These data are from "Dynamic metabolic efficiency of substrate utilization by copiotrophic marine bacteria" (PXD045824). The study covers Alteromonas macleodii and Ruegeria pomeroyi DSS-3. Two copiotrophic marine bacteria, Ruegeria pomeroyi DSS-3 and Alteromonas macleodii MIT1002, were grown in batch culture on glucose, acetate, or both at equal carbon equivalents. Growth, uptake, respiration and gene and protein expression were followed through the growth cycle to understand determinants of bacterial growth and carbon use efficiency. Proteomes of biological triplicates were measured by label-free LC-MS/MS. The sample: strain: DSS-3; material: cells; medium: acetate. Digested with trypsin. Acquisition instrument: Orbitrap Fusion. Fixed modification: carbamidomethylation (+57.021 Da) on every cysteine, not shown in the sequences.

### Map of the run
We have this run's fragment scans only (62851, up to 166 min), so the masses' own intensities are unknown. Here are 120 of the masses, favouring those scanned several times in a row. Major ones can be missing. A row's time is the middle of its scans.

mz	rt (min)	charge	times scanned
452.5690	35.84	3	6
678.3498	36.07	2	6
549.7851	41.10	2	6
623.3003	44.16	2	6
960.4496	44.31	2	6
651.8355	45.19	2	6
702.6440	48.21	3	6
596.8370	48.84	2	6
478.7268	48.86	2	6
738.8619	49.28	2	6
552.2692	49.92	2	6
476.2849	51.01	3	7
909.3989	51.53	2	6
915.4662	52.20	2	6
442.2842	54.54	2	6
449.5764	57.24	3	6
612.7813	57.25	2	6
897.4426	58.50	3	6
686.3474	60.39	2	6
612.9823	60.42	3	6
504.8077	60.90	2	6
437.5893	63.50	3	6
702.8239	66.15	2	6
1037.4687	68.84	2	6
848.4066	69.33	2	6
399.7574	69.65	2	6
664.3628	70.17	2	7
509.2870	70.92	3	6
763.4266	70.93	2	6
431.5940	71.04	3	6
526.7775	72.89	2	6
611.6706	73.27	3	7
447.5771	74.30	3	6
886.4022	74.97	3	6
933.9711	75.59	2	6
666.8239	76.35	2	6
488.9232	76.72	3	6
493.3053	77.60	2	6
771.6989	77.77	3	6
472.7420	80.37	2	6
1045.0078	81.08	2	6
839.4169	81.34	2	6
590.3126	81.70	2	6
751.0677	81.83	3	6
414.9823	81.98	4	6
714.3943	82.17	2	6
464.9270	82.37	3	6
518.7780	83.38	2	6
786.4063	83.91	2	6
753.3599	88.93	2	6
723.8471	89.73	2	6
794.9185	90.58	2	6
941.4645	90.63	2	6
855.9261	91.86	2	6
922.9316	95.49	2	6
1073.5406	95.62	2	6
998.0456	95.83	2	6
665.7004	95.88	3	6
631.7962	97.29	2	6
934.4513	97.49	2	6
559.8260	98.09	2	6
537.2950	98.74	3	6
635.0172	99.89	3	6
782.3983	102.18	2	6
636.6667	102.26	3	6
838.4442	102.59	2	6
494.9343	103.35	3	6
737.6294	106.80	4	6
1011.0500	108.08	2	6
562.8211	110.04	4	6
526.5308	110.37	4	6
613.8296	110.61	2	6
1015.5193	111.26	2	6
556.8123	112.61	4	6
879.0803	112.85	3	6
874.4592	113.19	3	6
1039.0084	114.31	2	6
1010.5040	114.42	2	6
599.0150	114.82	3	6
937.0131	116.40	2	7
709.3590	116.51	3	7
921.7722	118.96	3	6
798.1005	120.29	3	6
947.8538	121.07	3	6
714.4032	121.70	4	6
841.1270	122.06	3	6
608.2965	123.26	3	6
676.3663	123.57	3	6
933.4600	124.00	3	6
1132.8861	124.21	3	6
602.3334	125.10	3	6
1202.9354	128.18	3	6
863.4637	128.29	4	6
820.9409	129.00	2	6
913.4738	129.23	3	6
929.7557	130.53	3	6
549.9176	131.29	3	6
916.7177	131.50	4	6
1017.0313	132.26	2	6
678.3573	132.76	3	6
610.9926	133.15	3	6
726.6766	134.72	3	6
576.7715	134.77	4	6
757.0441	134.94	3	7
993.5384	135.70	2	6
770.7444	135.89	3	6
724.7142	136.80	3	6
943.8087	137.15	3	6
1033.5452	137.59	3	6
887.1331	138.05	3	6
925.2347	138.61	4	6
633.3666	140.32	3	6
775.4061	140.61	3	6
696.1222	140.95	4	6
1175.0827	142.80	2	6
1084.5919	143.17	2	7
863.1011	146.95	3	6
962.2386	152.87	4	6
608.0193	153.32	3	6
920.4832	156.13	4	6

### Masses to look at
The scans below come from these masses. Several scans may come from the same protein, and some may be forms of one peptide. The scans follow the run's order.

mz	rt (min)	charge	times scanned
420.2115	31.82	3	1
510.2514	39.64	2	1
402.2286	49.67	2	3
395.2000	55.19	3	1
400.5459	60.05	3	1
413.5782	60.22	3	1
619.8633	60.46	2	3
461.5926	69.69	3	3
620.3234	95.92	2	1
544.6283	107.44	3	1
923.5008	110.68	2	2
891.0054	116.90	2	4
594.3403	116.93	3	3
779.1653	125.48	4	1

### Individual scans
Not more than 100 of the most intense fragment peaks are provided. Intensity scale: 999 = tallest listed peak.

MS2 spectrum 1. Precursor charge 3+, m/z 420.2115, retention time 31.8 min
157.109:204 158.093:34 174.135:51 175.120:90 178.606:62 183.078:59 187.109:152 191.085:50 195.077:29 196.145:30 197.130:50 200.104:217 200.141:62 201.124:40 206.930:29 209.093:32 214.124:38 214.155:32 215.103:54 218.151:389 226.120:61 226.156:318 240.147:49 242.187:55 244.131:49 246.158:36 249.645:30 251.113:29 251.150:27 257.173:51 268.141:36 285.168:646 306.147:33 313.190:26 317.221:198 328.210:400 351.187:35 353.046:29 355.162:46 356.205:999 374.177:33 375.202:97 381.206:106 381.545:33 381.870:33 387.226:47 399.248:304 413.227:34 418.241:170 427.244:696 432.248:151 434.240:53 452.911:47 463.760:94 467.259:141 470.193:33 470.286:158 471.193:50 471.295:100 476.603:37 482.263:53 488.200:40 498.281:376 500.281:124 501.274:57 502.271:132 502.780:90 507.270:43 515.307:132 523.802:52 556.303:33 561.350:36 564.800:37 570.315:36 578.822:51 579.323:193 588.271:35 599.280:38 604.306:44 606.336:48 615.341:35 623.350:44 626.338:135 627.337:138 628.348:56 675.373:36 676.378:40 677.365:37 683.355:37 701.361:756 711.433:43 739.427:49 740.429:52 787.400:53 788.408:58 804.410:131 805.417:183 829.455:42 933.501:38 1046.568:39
Possible identities:
1. MSNPKPADTAAR, probability 90%
Peak annotations: 157.11 (y1-H2O), 158.09 (y1-NH3), 175.12 (y1), 191.09 (a2), 246.16 (y2), 351.19 (y7++), 418.24 (y4), 463.76 (y9++), 604.31 (y6), 683.36 (y7-H2O), 701.36 (y7), 829.46 (y8)

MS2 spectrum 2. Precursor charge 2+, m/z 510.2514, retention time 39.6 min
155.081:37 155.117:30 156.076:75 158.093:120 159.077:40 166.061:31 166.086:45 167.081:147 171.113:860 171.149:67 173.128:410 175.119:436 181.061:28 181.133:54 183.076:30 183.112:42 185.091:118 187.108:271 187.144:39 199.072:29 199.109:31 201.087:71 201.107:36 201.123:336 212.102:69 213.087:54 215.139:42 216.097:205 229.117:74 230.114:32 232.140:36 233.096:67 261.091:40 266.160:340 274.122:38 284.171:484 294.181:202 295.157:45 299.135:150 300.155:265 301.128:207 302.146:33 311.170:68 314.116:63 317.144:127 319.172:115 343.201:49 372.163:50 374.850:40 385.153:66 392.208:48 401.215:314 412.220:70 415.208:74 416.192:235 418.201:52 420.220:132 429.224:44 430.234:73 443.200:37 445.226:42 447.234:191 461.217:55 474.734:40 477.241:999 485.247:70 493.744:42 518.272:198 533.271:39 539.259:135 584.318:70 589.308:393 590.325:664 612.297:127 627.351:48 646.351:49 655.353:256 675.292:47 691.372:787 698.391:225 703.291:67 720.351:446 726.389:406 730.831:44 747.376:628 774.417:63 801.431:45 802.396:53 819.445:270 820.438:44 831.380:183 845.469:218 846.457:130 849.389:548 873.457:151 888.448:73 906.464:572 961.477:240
Possible identities:
1. AVEMAAYHK, probability 99%
Peak annotations: 171.11 (b2), 266.16 (y2-H2O), 274.12 (MAA internal), 284.17 (y2), 295.16 (y5++), 300.16 (b3), 372.16 (AYH internal), 416.19 (y7-H2O++), 429.22 (y3-H2O), 443.20 (AAYH internal), 447.23 (y3), 474.73 (y8++), 518.27 (y4), 589.31 (y5), 720.35 (y6), 831.38 (y7-H2O), 849.39 (y7)
Apparently also in the isolation window: ISQTLGTGSR, 2+, precursor 510.28. Ions: 175.12 (y1), 201.12 (b2), 319.17 (y3), 420.22 (y4), 477.24 (y5), 590.33 (y6), 691.37 (y7), 906.46 (y9)

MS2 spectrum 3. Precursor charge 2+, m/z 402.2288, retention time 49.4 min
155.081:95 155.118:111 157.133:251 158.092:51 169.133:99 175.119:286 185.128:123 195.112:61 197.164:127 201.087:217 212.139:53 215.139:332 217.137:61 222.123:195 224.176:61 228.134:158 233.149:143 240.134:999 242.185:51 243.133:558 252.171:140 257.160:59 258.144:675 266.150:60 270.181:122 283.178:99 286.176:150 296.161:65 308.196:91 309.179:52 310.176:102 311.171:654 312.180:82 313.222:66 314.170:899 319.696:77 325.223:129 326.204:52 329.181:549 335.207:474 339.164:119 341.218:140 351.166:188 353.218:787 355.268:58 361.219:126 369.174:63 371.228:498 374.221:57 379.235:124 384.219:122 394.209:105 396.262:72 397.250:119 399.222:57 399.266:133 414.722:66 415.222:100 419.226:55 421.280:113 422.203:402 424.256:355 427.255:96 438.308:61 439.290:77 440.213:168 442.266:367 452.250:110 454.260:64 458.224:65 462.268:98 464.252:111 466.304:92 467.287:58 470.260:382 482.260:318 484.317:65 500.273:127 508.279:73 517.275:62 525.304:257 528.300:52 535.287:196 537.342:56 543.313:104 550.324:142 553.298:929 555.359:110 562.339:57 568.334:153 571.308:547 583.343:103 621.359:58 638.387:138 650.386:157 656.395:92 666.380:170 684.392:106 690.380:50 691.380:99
Possible identities:
1. EKLEAIT, probability 95%
Peak annotations: 215.14 (y2-H2O), 233.15 (y2), 240.13 (b2-H2O), 258.14 (b2), 286.18 (y3-H2O), 296.16 (LEA-H2O internal), 314.17 (LEA internal), 353.22 (b3-H2O), 371.23 (b3), 415.22 (y4-H2O), 427.26 (LEAI internal), 442.27 (KLEA internal), 482.26 (b4-H2O), 500.27 (b4), 528.30 (y5-H2O), 543.31 (a5), 553.30 (b5-H2O), 571.31 (b5), 656.40 (y6-H2O), 666.38 (b6-H2O), 684.39 (b6)

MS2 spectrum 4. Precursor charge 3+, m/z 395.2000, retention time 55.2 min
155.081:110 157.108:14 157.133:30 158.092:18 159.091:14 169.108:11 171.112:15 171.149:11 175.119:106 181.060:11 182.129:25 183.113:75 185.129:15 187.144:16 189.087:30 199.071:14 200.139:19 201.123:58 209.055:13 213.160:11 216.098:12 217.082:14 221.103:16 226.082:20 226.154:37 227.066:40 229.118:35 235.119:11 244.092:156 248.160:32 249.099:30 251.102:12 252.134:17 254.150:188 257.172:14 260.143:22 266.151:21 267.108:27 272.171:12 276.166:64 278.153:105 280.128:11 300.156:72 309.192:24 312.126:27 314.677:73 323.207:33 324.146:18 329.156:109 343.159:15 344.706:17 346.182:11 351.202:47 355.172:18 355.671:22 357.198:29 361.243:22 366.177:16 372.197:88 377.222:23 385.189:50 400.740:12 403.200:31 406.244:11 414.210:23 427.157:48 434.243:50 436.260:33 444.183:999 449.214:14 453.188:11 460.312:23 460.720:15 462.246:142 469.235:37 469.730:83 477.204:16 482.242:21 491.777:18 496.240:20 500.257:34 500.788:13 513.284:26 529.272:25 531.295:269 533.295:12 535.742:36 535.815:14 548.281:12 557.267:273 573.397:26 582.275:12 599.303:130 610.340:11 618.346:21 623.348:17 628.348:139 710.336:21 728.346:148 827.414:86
Possible identities:
1. LDQVEHWTR, probability 99%
Peak annotations: 157.11 (y1-H2O), 158.09 (y1-NH3), 159.09 (imm W), 175.12 (y1), 201.12 (a2), 229.12 (b2), 276.17 (y2), 300.16 (y4++), 343.16 (DQV internal), 355.67 (y5-H2O++), 366.18 (VEH internal), 414.21 (y6++), 453.19 (EHW internal), 462.25 (y3), 469.24 (y7-H2O++), 469.73 (y7-NH3++), 582.28 (y4-NH3), 599.30 (y4), 710.34 (y5-H2O), 728.35 (y5), 827.41 (y6)
Apparently also in the isolation window: RGDDLPPGVMK, 3+, precursor 395.54. Ions: 278.15 (y2), 329.16 (b3), 377.22 (y3), 434.24 (y4), 444.18 (b4), 531.30 (y5), 557.27 (b5), 628.35 (y6)

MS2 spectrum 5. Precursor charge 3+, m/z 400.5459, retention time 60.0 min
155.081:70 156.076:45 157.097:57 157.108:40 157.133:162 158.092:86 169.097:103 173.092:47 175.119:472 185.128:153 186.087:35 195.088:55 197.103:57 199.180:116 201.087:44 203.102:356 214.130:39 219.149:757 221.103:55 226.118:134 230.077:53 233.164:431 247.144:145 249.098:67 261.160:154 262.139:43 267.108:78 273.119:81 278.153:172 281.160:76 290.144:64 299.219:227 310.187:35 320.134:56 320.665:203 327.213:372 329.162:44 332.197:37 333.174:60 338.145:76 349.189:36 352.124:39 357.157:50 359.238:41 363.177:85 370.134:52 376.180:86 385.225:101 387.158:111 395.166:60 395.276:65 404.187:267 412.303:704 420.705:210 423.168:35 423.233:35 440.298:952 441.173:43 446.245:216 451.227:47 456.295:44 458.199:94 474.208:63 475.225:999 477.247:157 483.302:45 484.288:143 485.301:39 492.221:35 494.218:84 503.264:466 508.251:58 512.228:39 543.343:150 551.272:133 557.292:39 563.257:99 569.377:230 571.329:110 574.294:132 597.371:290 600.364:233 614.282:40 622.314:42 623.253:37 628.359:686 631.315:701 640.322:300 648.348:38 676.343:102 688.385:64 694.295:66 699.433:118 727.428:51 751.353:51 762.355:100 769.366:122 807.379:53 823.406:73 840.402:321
Possible identities:
1. VFLAEHGPAMK, probability 99%
Peak annotations: 219.15 (a2), 226.12 (GPA internal), 247.14 (b2), 278.15 (y2), 320.13 (AEH-H2O internal), 320.67 (y6++), 332.20 (FLA internal), 338.15 (AEH internal), 349.19 (y3), 357.16 (GPAM internal), 363.18 (HGPA internal), 376.18 (y7-H2O++), 395.17 (AEHG internal), 420.71 (y8++), 446.25 (y4), 451.23 (LAEH internal), 477.25 (y9++), 503.26 (y5), 640.32 (y6), 751.35 (y7-H2O), 769.37 (y7), 840.40 (y8)

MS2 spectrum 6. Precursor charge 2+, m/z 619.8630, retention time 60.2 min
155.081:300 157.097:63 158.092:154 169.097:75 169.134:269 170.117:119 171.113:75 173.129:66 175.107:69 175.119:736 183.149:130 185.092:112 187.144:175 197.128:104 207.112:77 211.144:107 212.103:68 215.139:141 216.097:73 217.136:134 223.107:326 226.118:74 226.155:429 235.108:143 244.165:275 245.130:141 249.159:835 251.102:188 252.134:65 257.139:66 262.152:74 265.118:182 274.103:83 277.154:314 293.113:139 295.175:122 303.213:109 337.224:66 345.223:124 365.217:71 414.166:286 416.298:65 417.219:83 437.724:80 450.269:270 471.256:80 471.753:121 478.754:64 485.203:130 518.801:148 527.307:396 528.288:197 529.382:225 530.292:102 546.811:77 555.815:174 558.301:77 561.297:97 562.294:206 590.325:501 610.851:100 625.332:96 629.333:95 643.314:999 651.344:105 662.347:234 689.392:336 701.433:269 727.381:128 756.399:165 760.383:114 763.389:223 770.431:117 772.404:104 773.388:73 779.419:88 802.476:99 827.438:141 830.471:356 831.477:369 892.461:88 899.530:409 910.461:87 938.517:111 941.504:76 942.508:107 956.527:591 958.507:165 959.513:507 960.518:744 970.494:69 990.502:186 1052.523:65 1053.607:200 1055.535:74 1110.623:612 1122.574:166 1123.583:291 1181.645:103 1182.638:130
Possible identities:
1. KGPGPLVSQLSR, probability 99%
Peak annotations: 158.09 (y1-NH3), 169.10 (b2-NH3), 175.12 (y1), 212.10 (GPG internal), 252.13 (PGP internal), 262.15 (y2), 365.22 (PGPL internal), 450.27 (y8++), 518.80 (y10-NH3++), 527.31 (y10++), 546.81 (y11-H2O++), 555.82 (y11++), 590.33 (y5), 610.85 (precursor-H2O++), 689.39 (y6), 802.48 (y7), 899.53 (y8), 1053.61 (y10), 1110.62 (y11)
Apparently also in the isolation window: IYEEGDLIKR, 2+, precursor 618.33. Ions: 277.15 (b2), 303.21 (y2), 416.30 (y3), 529.38 (y4), 701.43 (y6), 830.47 (y7), 959.51 (y8), 1122.57 (y9)

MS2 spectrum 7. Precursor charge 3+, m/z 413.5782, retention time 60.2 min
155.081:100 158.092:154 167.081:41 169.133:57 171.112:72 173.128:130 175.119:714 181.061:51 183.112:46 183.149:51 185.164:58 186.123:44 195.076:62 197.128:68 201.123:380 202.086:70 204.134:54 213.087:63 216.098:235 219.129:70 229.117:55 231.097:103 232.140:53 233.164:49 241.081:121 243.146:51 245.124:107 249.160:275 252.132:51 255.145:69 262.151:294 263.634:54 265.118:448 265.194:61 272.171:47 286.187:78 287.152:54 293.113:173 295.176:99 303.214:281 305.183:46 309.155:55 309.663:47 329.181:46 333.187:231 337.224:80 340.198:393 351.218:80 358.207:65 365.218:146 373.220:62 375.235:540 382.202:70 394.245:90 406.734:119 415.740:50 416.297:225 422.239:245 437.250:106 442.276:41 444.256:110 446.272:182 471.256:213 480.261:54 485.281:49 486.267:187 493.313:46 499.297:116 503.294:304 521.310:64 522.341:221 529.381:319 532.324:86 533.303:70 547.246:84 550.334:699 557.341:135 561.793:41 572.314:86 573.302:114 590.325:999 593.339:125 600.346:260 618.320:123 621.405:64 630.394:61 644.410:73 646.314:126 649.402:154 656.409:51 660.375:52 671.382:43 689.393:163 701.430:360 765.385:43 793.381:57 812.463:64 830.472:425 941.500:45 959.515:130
Same neutral mass as scan 6, in a different charge state and at about the same time. The peaks in common include scan 6's y1, y2, y5 and y6.
Possible identities:
1. KGPGPLVSQLSR, probability 99%
Peak annotations: 158.09 (y1-NH3), 175.12 (y1), 186.12 (b2), 219.13 (b5++), 243.15 (y4-H2O++), 245.12 (y2-NH3), 252.13 (PGP internal), 262.15 (y2), 287.15 (y5-NH3++), 309.16 (GPGP internal), 329.18 (SQL internal), 340.20 (b4), 358.21 (y3-NH3), 365.22 (PGPL internal), 375.24 (y3), 437.25 (b5), 485.28 (y4-H2O), 486.27 (y4-NH3), 503.29 (y4), 522.34 (a6), 532.32 (b6-H2O), 533.30 (b6-NH3), 550.33 (b6), 572.31 (y5-H2O), 573.30 (y5-NH3), 590.33 (y5), 621.41 (a7), 649.40 (b7), 671.38 (y6-H2O), 689.39 (y6)
Apparently also in the isolation window: IYEEGDLIKR, 3+, precursor 412.56. Ions: 303.21 (y2), 416.30 (y3), 529.38 (y4), 644.41 (y5), 701.43 (y6), 830.47 (y7), 959.52 (y8)

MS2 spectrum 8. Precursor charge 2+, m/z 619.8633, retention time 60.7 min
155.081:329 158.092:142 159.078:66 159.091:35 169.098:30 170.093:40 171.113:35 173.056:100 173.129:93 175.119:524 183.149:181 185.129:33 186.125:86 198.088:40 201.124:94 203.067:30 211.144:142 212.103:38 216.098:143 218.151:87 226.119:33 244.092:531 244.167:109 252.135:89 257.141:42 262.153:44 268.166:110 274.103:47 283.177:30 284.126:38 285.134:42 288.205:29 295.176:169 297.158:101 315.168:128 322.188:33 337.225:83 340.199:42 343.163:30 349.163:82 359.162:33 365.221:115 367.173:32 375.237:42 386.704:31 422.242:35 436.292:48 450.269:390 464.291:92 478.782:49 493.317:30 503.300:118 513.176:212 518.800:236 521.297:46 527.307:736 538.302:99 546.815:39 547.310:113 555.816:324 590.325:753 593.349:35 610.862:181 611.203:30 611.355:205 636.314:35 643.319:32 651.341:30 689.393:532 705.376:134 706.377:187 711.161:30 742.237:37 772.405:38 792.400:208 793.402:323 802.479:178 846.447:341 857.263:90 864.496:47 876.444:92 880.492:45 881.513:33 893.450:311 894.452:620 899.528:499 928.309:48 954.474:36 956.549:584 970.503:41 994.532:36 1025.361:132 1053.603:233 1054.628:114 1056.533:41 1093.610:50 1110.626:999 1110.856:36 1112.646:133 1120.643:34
Same precursor as scan 6. The peaks in common include scan 6's y6, y7, y8, y8++, y10, y10++, y11 and y11++.
Possible identities:
1. KGPGPLVSQLSR, probability 99%
Peak annotations: 155.08 (GP internal), 158.09 (y1-NH3), 169.10 (b2-NH3), 173.13 (LS-CO internal), 175.12 (y1), 183.15 (PL-CO internal), 186.13 (b2), 198.09 (SQ-H2O internal), 201.12 (LS internal), 211.14 (PL internal), 212.10 (GPG internal), 216.10 (SQ internal), 252.14 (PGP internal), 262.15 (y2), 268.17 (GPL internal), 283.18 (b3), 297.16 (VSQ-H2O internal), 315.17 (VSQ internal), 322.19 (b4-H2O), 340.20 (b4), 365.22 (PGPL internal), 375.24 (y3), 450.27 (y8++), 464.29 (PGPLV internal), 478.78 (y9++), 503.30 (y4), 518.80 (y10-NH3++), 527.31 (y10++), 546.82 (y11-H2O++), 547.31 (y11-NH3++), 555.82 (y11++), 590.33 (y5), 610.86 (precursor-H2O++), 611.36 (precursor-NH3++), 689.39 (y6), 802.48 (y7), 864.50 (b9), 881.51 (y8-H2O), 899.53 (y8), 956.55 (y9), 1053.60 (y10), 1093.61 (y11-NH3), 1110.63 (y11)

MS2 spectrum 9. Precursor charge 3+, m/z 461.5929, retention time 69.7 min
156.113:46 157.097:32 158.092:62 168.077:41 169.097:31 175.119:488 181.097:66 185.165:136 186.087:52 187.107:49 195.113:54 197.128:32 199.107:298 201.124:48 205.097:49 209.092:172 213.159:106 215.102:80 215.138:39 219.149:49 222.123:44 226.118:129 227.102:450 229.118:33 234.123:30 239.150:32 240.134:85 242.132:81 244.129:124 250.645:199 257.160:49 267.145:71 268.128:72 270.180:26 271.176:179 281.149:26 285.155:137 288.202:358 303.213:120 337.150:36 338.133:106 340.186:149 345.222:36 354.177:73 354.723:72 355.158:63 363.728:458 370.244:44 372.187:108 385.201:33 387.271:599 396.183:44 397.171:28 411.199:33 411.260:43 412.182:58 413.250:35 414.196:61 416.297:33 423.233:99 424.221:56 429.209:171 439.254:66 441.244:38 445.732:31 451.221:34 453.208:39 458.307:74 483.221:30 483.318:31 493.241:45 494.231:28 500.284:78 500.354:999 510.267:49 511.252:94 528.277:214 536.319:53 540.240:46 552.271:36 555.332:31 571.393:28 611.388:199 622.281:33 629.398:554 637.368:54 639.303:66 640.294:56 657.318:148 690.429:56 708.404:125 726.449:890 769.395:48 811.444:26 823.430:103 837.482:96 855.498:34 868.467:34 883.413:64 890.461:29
Possible identities:
1. DKQGVEPELVIR, probability 99%
Peak annotations: 157.10 (GV internal), 158.09 (y1-NH3), 175.12 (y1), 185.17 (LV-CO internal), 186.09 (QG internal), 201.12 (VE-CO internal), 213.16 (LV internal), 226.12 (b2-H2O), 227.10 (b2-NH3), 229.12 (VE internal), 244.13 (b2), 257.16 (KQ internal), 271.18 (y2-NH3), 285.16 (QGV internal), 288.20 (y2), 340.19 (PEL internal), 354.18 (b3-H2O), 354.72 (y6-H2O++), 355.16 (b3-NH3), 363.73 (y6++), 370.24 (y3-NH3), 372.19 (b3), 387.27 (y3), 411.20 (b4-H2O), 412.18 (b4-NH3), 413.25 (KQGV internal), 414.20 (QGVE internal), 429.21 (b4), 439.25 (PELV internal), 500.28 (a5), 500.35 (y4), 510.27 (b5-H2O), 511.25 (b5-NH3), 528.28 (b5), 611.39 (y5-H2O), 629.40 (y5), 639.30 (b6-H2O), 640.29 (b6-NH3), 657.32 (b6), 726.45 (y6), 837.48 (y7-H2O), 855.50 (y7), 883.41 (b8)

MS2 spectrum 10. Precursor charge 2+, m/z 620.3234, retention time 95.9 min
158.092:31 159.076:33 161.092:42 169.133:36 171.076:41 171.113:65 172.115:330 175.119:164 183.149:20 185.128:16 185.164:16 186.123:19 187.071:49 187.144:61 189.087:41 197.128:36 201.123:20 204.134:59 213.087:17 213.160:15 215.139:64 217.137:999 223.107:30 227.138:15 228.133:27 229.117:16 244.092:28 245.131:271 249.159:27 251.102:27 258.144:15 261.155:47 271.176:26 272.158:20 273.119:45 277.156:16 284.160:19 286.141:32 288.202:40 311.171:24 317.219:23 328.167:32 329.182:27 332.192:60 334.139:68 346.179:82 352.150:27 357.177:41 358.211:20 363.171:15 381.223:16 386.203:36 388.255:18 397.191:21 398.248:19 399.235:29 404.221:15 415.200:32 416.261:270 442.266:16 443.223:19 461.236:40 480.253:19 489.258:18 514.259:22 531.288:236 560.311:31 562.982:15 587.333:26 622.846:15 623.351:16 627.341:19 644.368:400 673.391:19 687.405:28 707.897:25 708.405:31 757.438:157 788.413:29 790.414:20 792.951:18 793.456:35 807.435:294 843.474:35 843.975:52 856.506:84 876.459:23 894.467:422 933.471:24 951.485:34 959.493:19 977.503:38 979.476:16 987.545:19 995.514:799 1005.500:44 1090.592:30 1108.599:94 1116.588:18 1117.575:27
Possible identities:
1. MLTSYLDQIR, probability 99%
Peak annotations: 158.09 (y1-NH3), 161.09 (TS-CO internal), 171.08 (TS-H2O internal), 175.12 (y1), 187.14 (LT-CO internal), 189.09 (TS internal), 197.13 (LT-H2O internal), 201.12 (LD-CO internal), 215.14 (LT internal), 217.14 (a2), 223.11 (SY-CO internal), 229.12 (LD internal), 244.09 (DQ internal), 245.13 (b2), 249.16 (YL-CO internal), 251.10 (SY internal), 271.18 (y2-NH3), 277.16 (YL internal), 288.20 (y2), 328.17 (b3-H2O), 334.14 (TSY-H2O internal), 346.18 (b3), 352.15 (TSY internal), 357.18 (LDQ internal), 398.25 (y3-H2O), 399.24 (y3-NH3), 404.22 (y6++), 415.20 (b4-H2O), 416.26 (y3), 489.26 (y8-H2O++), 514.26 (y4-NH3), 531.29 (y4), 627.34 (y5-NH3), 644.37 (y5), 790.41 (y6-NH3), 807.44 (y6), 876.46 (y7-H2O), 894.47 (y7), 977.50 (y8-H2O), 995.51 (y8), 1090.59 (y9-H2O), 1108.60 (y9)

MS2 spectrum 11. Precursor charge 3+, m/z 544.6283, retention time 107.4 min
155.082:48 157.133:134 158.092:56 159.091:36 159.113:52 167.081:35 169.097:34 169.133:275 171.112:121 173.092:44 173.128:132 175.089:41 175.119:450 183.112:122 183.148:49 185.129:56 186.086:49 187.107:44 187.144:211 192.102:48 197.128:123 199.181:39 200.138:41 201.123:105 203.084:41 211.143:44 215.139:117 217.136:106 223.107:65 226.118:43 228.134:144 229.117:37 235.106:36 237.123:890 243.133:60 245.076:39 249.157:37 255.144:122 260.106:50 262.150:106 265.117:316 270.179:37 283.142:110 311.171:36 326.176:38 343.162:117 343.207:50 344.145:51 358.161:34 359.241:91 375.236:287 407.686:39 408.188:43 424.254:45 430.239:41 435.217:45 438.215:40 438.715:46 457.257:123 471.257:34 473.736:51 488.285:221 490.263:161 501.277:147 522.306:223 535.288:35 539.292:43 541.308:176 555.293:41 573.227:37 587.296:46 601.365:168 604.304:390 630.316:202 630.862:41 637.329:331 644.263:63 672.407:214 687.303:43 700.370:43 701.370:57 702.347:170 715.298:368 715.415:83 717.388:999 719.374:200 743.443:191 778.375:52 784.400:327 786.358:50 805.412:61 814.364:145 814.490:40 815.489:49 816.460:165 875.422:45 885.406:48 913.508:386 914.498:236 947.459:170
Possible identities:
1. TYLGVANPVLNDLSR, probability 99%
Peak annotations: 158.09 (y1-NH3), 175.12 (y1), 228.13 (GVA internal), 237.12 (a2), 262.15 (y2), 265.12 (b2), 270.18 (LGV internal), 311.17 (NPV internal), 343.16 (LND internal), 375.24 (y3), 424.25 (NPVL internal), 435.22 (b4), 457.26 (y8++), 490.26 (y4), 604.30 (y5), 700.37 (y6-NH3), 701.37 (b7-H2O), 702.35 (b7-NH3), 717.39 (y6), 719.37 (b7), 816.46 (y7), 913.51 (y8)
Apparently also in the isolation window: ADRDDAAVAAALEALR, 3+, precursor 543.29. Ions: 359.24 (y3), 488.29 (y4), 573.23 (b5), 601.37 (y5), 644.26 (b6), 672.41 (y6), 715.30 (b7), 743.44 (y7), 814.36 (b8), 885.41 (b9)

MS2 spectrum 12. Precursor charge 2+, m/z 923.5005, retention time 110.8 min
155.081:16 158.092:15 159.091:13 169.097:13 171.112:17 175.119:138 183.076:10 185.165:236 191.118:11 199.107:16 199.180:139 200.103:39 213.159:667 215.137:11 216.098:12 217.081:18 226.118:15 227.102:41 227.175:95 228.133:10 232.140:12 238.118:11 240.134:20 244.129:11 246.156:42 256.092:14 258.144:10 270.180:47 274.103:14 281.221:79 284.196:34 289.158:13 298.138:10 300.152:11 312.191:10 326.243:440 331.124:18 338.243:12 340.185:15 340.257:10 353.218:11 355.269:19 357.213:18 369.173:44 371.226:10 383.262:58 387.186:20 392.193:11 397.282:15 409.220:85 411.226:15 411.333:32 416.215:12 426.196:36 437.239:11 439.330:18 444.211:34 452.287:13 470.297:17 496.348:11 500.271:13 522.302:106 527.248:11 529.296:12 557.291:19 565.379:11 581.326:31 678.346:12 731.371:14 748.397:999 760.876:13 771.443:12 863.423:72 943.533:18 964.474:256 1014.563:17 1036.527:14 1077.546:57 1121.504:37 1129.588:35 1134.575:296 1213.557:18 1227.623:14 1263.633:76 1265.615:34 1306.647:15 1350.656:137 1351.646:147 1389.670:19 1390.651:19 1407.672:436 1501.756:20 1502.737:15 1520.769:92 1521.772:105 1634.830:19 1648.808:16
Possible identities:
1. VLLIGSEGITDPEIYAR, probability 99%
Peak annotations: 158.09 (y1-NH3), 171.11 (IG internal), 175.12 (y1), 185.17 (a2), 199.11 (PE-CO internal), 199.18 (LL-CO internal), 213.16 (b2), 215.14 (IT internal), 217.08 (SE internal), 227.10 (PE internal), 227.18 (LL internal), 240.13 (IGS-H2O internal), 246.16 (y2), 256.09 (GSE-H2O internal), 258.14 (IGS internal), 274.10 (GSE internal), 284.20 (LIG internal), 300.15 (EGI internal), 326.24 (b3), 331.12 (GSEG internal), 340.19 (PEI internal), 340.26 (LLI internal), 371.23 (LIGS internal), 387.19 (IGSE internal), 392.19 (y3-NH3), 397.28 (LLIG internal), 409.22 (y3), 411.33 (a4), 439.33 (b4), 496.35 (b5), 522.30 (y4), 731.37 (y6-NH3), 748.40 (y6), 760.88 (y14++), 863.42 (y7), 964.47 (y8), 1077.55 (y9), 1134.58 (y10), 1350.66 (y12), 1389.67 (y13-H2O), 1390.65 (y13-NH3), 1407.67 (y13), 1502.74 (y14-H2O), 1520.77 (y14), 1521.77 (y14 isotope)

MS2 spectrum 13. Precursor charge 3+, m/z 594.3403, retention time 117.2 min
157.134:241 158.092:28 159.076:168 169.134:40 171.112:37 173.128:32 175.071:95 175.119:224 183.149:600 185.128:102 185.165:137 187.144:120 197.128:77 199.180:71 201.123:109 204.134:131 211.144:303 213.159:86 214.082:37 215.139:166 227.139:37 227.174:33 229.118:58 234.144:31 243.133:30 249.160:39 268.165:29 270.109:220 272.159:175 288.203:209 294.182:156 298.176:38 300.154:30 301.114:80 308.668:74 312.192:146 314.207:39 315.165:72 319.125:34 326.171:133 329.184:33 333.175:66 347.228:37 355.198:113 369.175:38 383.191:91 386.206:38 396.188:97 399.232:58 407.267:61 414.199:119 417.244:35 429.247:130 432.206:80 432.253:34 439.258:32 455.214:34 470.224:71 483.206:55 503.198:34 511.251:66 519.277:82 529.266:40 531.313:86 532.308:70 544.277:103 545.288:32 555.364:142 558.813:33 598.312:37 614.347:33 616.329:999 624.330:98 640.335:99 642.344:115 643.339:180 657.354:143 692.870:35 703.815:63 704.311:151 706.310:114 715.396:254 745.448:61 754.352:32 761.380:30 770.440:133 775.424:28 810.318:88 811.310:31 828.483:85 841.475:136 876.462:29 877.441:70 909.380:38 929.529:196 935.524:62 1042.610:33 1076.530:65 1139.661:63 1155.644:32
Possible identities:
1. SSGSLPIPITIVPGDLSK, probability 99%
Peak annotations: 175.07 (b2), 214.08 (b3-H2O), 234.14 (y2), 270.11 (PGD internal), 294.18 (PIT-H2O internal), 298.18 (SLP internal), 300.15 (y6-NH3++), 301.11 (b4-H2O), 308.67 (y6++), 312.19 (PIT internal), 314.21 (TIV internal), 319.13 (b4), 347.23 (y3), 355.20 (GSLP internal), 369.18 (VPGD internal), 383.19 (PGDL internal), 414.20 (b5-H2O), 432.21 (b5), 470.22 (PGDLS internal), 511.25 (b6-H2O), 519.28 (y5), 529.27 (b6), 598.31 (y6-H2O), 614.35 (a7), 616.33 (y6), 624.33 (b7-H2O), 642.34 (b7), 715.40 (y7), 828.48 (y8), 929.53 (y9), 935.52 (b10-H2O), 1042.61 (y10), 1139.66 (y11)

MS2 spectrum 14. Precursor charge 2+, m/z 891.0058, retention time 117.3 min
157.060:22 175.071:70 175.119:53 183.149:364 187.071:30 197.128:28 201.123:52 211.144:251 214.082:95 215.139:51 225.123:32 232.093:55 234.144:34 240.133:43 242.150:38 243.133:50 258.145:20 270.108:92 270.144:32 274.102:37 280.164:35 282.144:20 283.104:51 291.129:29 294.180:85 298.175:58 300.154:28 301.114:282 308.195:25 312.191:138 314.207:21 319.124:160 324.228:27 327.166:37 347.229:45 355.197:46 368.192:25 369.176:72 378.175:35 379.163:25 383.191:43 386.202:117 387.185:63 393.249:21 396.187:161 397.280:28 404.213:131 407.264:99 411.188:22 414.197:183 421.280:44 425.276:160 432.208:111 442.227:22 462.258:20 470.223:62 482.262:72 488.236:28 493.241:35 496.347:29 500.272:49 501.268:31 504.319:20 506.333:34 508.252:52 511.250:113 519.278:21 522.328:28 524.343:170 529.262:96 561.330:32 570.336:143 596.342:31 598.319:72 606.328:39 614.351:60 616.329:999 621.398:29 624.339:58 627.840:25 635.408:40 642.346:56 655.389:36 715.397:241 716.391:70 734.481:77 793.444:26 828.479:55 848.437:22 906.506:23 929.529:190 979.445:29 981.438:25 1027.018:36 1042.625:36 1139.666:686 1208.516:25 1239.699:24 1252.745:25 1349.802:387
The same neutral mass as scan 13, at another charge and at about the same time. The peaks in common include that scan's y2, y3, y5, y6, y7, y8, y9 and y11.
Possible identities:
1. SSGSLPIPITIVPGDLSK, probability 99%
Peak annotations: 157.06 (b2-H2O), 175.07 (b2), 183.15 (LP-CO internal), 197.13 (VP internal), 201.12 (SL internal), 211.14 (LP internal), 214.08 (b3-H2O), 215.14 (IT internal), 232.09 (b3), 234.14 (y2), 240.13 (GSL-H2O internal), 258.15 (GSL internal), 270.11 (PGD internal), 280.16 (SLP-H2O internal), 291.13 (a4), 294.18 (PIT-H2O internal), 298.18 (SLP internal), 301.11 (b4-H2O), 308.20 (PIP internal), 312.19 (PIT internal), 314.21 (TIV internal), 319.12 (b4), 324.23 (LPI internal), 347.23 (y3), 355.20 (GSLP internal), 369.18 (VPGD internal), 383.19 (PGDL internal), 404.21 (a5), 414.20 (b5-H2O), 421.28 (LPIP internal), 425.28 (IPIT internal), 432.21 (b5), 462.26 (y4), 470.22 (PGDLS internal), 501.27 (y5-H2O), 511.25 (b6-H2O), 519.28 (y5), 522.33 (PIPIT internal), 524.34 (PITIV internal), 529.26 (b6), 561.33 (y11-H2O++), 570.34 (y11++), 598.32 (y6-H2O), 614.35 (a7), 616.33 (y6), 621.40 (PITIVP internal), 624.34 (b7-H2O), 635.41 (PIPITI internal), 642.35 (b7), 715.40 (y7), 828.48 (y8), 929.53 (y9), 1139.67 (y11), 1252.75 (y12), 1349.80 (y13)

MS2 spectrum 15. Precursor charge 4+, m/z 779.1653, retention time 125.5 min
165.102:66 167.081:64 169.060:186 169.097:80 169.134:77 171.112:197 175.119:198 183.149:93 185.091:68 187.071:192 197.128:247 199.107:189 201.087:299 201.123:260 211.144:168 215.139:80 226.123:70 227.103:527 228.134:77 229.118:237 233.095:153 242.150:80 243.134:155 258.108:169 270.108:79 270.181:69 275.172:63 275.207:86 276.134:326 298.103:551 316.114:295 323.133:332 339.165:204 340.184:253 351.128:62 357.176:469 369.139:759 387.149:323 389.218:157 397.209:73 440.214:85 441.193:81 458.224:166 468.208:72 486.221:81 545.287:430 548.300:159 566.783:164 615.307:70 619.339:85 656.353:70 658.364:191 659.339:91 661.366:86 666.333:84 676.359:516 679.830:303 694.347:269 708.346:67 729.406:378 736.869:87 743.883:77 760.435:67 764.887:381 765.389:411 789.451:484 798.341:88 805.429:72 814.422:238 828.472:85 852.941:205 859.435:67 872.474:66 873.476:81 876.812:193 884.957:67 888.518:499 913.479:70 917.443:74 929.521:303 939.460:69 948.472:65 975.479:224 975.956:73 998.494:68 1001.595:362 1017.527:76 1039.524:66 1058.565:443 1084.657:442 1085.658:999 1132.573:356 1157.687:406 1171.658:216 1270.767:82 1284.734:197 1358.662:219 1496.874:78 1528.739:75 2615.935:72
Possible identities:
1. EGEAVPEIIAHVQEDPEIGVLVLGAGTDKK, probability 90%
Peak annotations: 169.06 (b2-H2O), 187.07 (b2), 226.12 (y7+++), 242.15 (LGA internal), 258.11 (GEA internal), 270.18 (IGV internal), 275.21 (y2), 298.10 (b3-H2O), 316.11 (b3), 339.17 (VQE-H2O internal), 340.18 (PEI internal), 357.18 (VQE internal), 369.14 (b4-H2O), 387.15 (b4), 397.21 (EAVP internal), 458.22 (a5), 468.21 (b5-H2O), 486.22 (b5), 548.30 (y5), 619.34 (y6), 659.34 (y7-NH3), 661.37 (PEIIAH internal), 676.36 (y7), 789.45 (y8), 876.81 (y25+++), 888.52 (y9), 998.49 (b19-H2O++), 1001.60 (y10), 1157.69 (y12), 1270.77 (y13), 1496.87 (y15)

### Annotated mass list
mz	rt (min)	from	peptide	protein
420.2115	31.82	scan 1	MSNPKPADTAAR	DNA alkylation repair enzyme (Q5LPQ0)
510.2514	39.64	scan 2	AVEMAAYHK	DNA alkylation repair enzyme (Q5LPQ0)
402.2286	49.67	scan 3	EKLEAIT	Universal stress family protein (Q5LXH7)
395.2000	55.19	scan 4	LDQVEHWTR	DNA alkylation repair enzyme (Q5LPQ0)
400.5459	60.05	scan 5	VFLAEHGPAMK	DNA alkylation repair enzyme (Q5LPQ0)
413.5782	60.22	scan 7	KGPGPLVSQLSR	Universal stress family protein (Q5LXH7)
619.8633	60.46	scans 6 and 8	KGPGPLVSQLSR	Universal stress family protein (Q5LXH7)
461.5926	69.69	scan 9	DKQGVEPELVIR	Universal stress family protein (Q5LXH7)
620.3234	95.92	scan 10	MLTSYLDQIR	DNA alkylation repair enzyme (Q5LPQ0)
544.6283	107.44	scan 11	TYLGVANPVLNDLSR	DNA alkylation repair enzyme (Q5LPQ0)
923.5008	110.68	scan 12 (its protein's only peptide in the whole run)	VLLIGSEGITDPEIYAR	Diaminopropionate ammonia-lyase (Q5LRD3) (rests on one peptide)
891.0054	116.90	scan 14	SSGSLPIPITIVPGDLSK	Universal stress family protein (Q5LXH7)
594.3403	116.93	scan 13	SSGSLPIPITIVPGDLSK	Universal stress family protein (Q5LXH7)
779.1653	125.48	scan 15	EGEAVPEIIAHVQEDPEIGVLVLGAGTDKK	Universal stress family protein (Q5LXH7)

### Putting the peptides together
- Scans 1, 2, 4, 5, 10 and 11: 6 peptides of DNA alkylation repair enzyme (SPO2798, Q5LPQ0). These scans cover residues 1-10, 18-26, 30-44, 124-132, 152-163 and 202-212 of its 228 residues.
- Scans 3, 6, 7, 8, 9, 13, 14 and 15: 5 peptides of Universal stress family protein (SPO0386, Q5LXH7). These scans cover residues 79-156 of its 156 residues.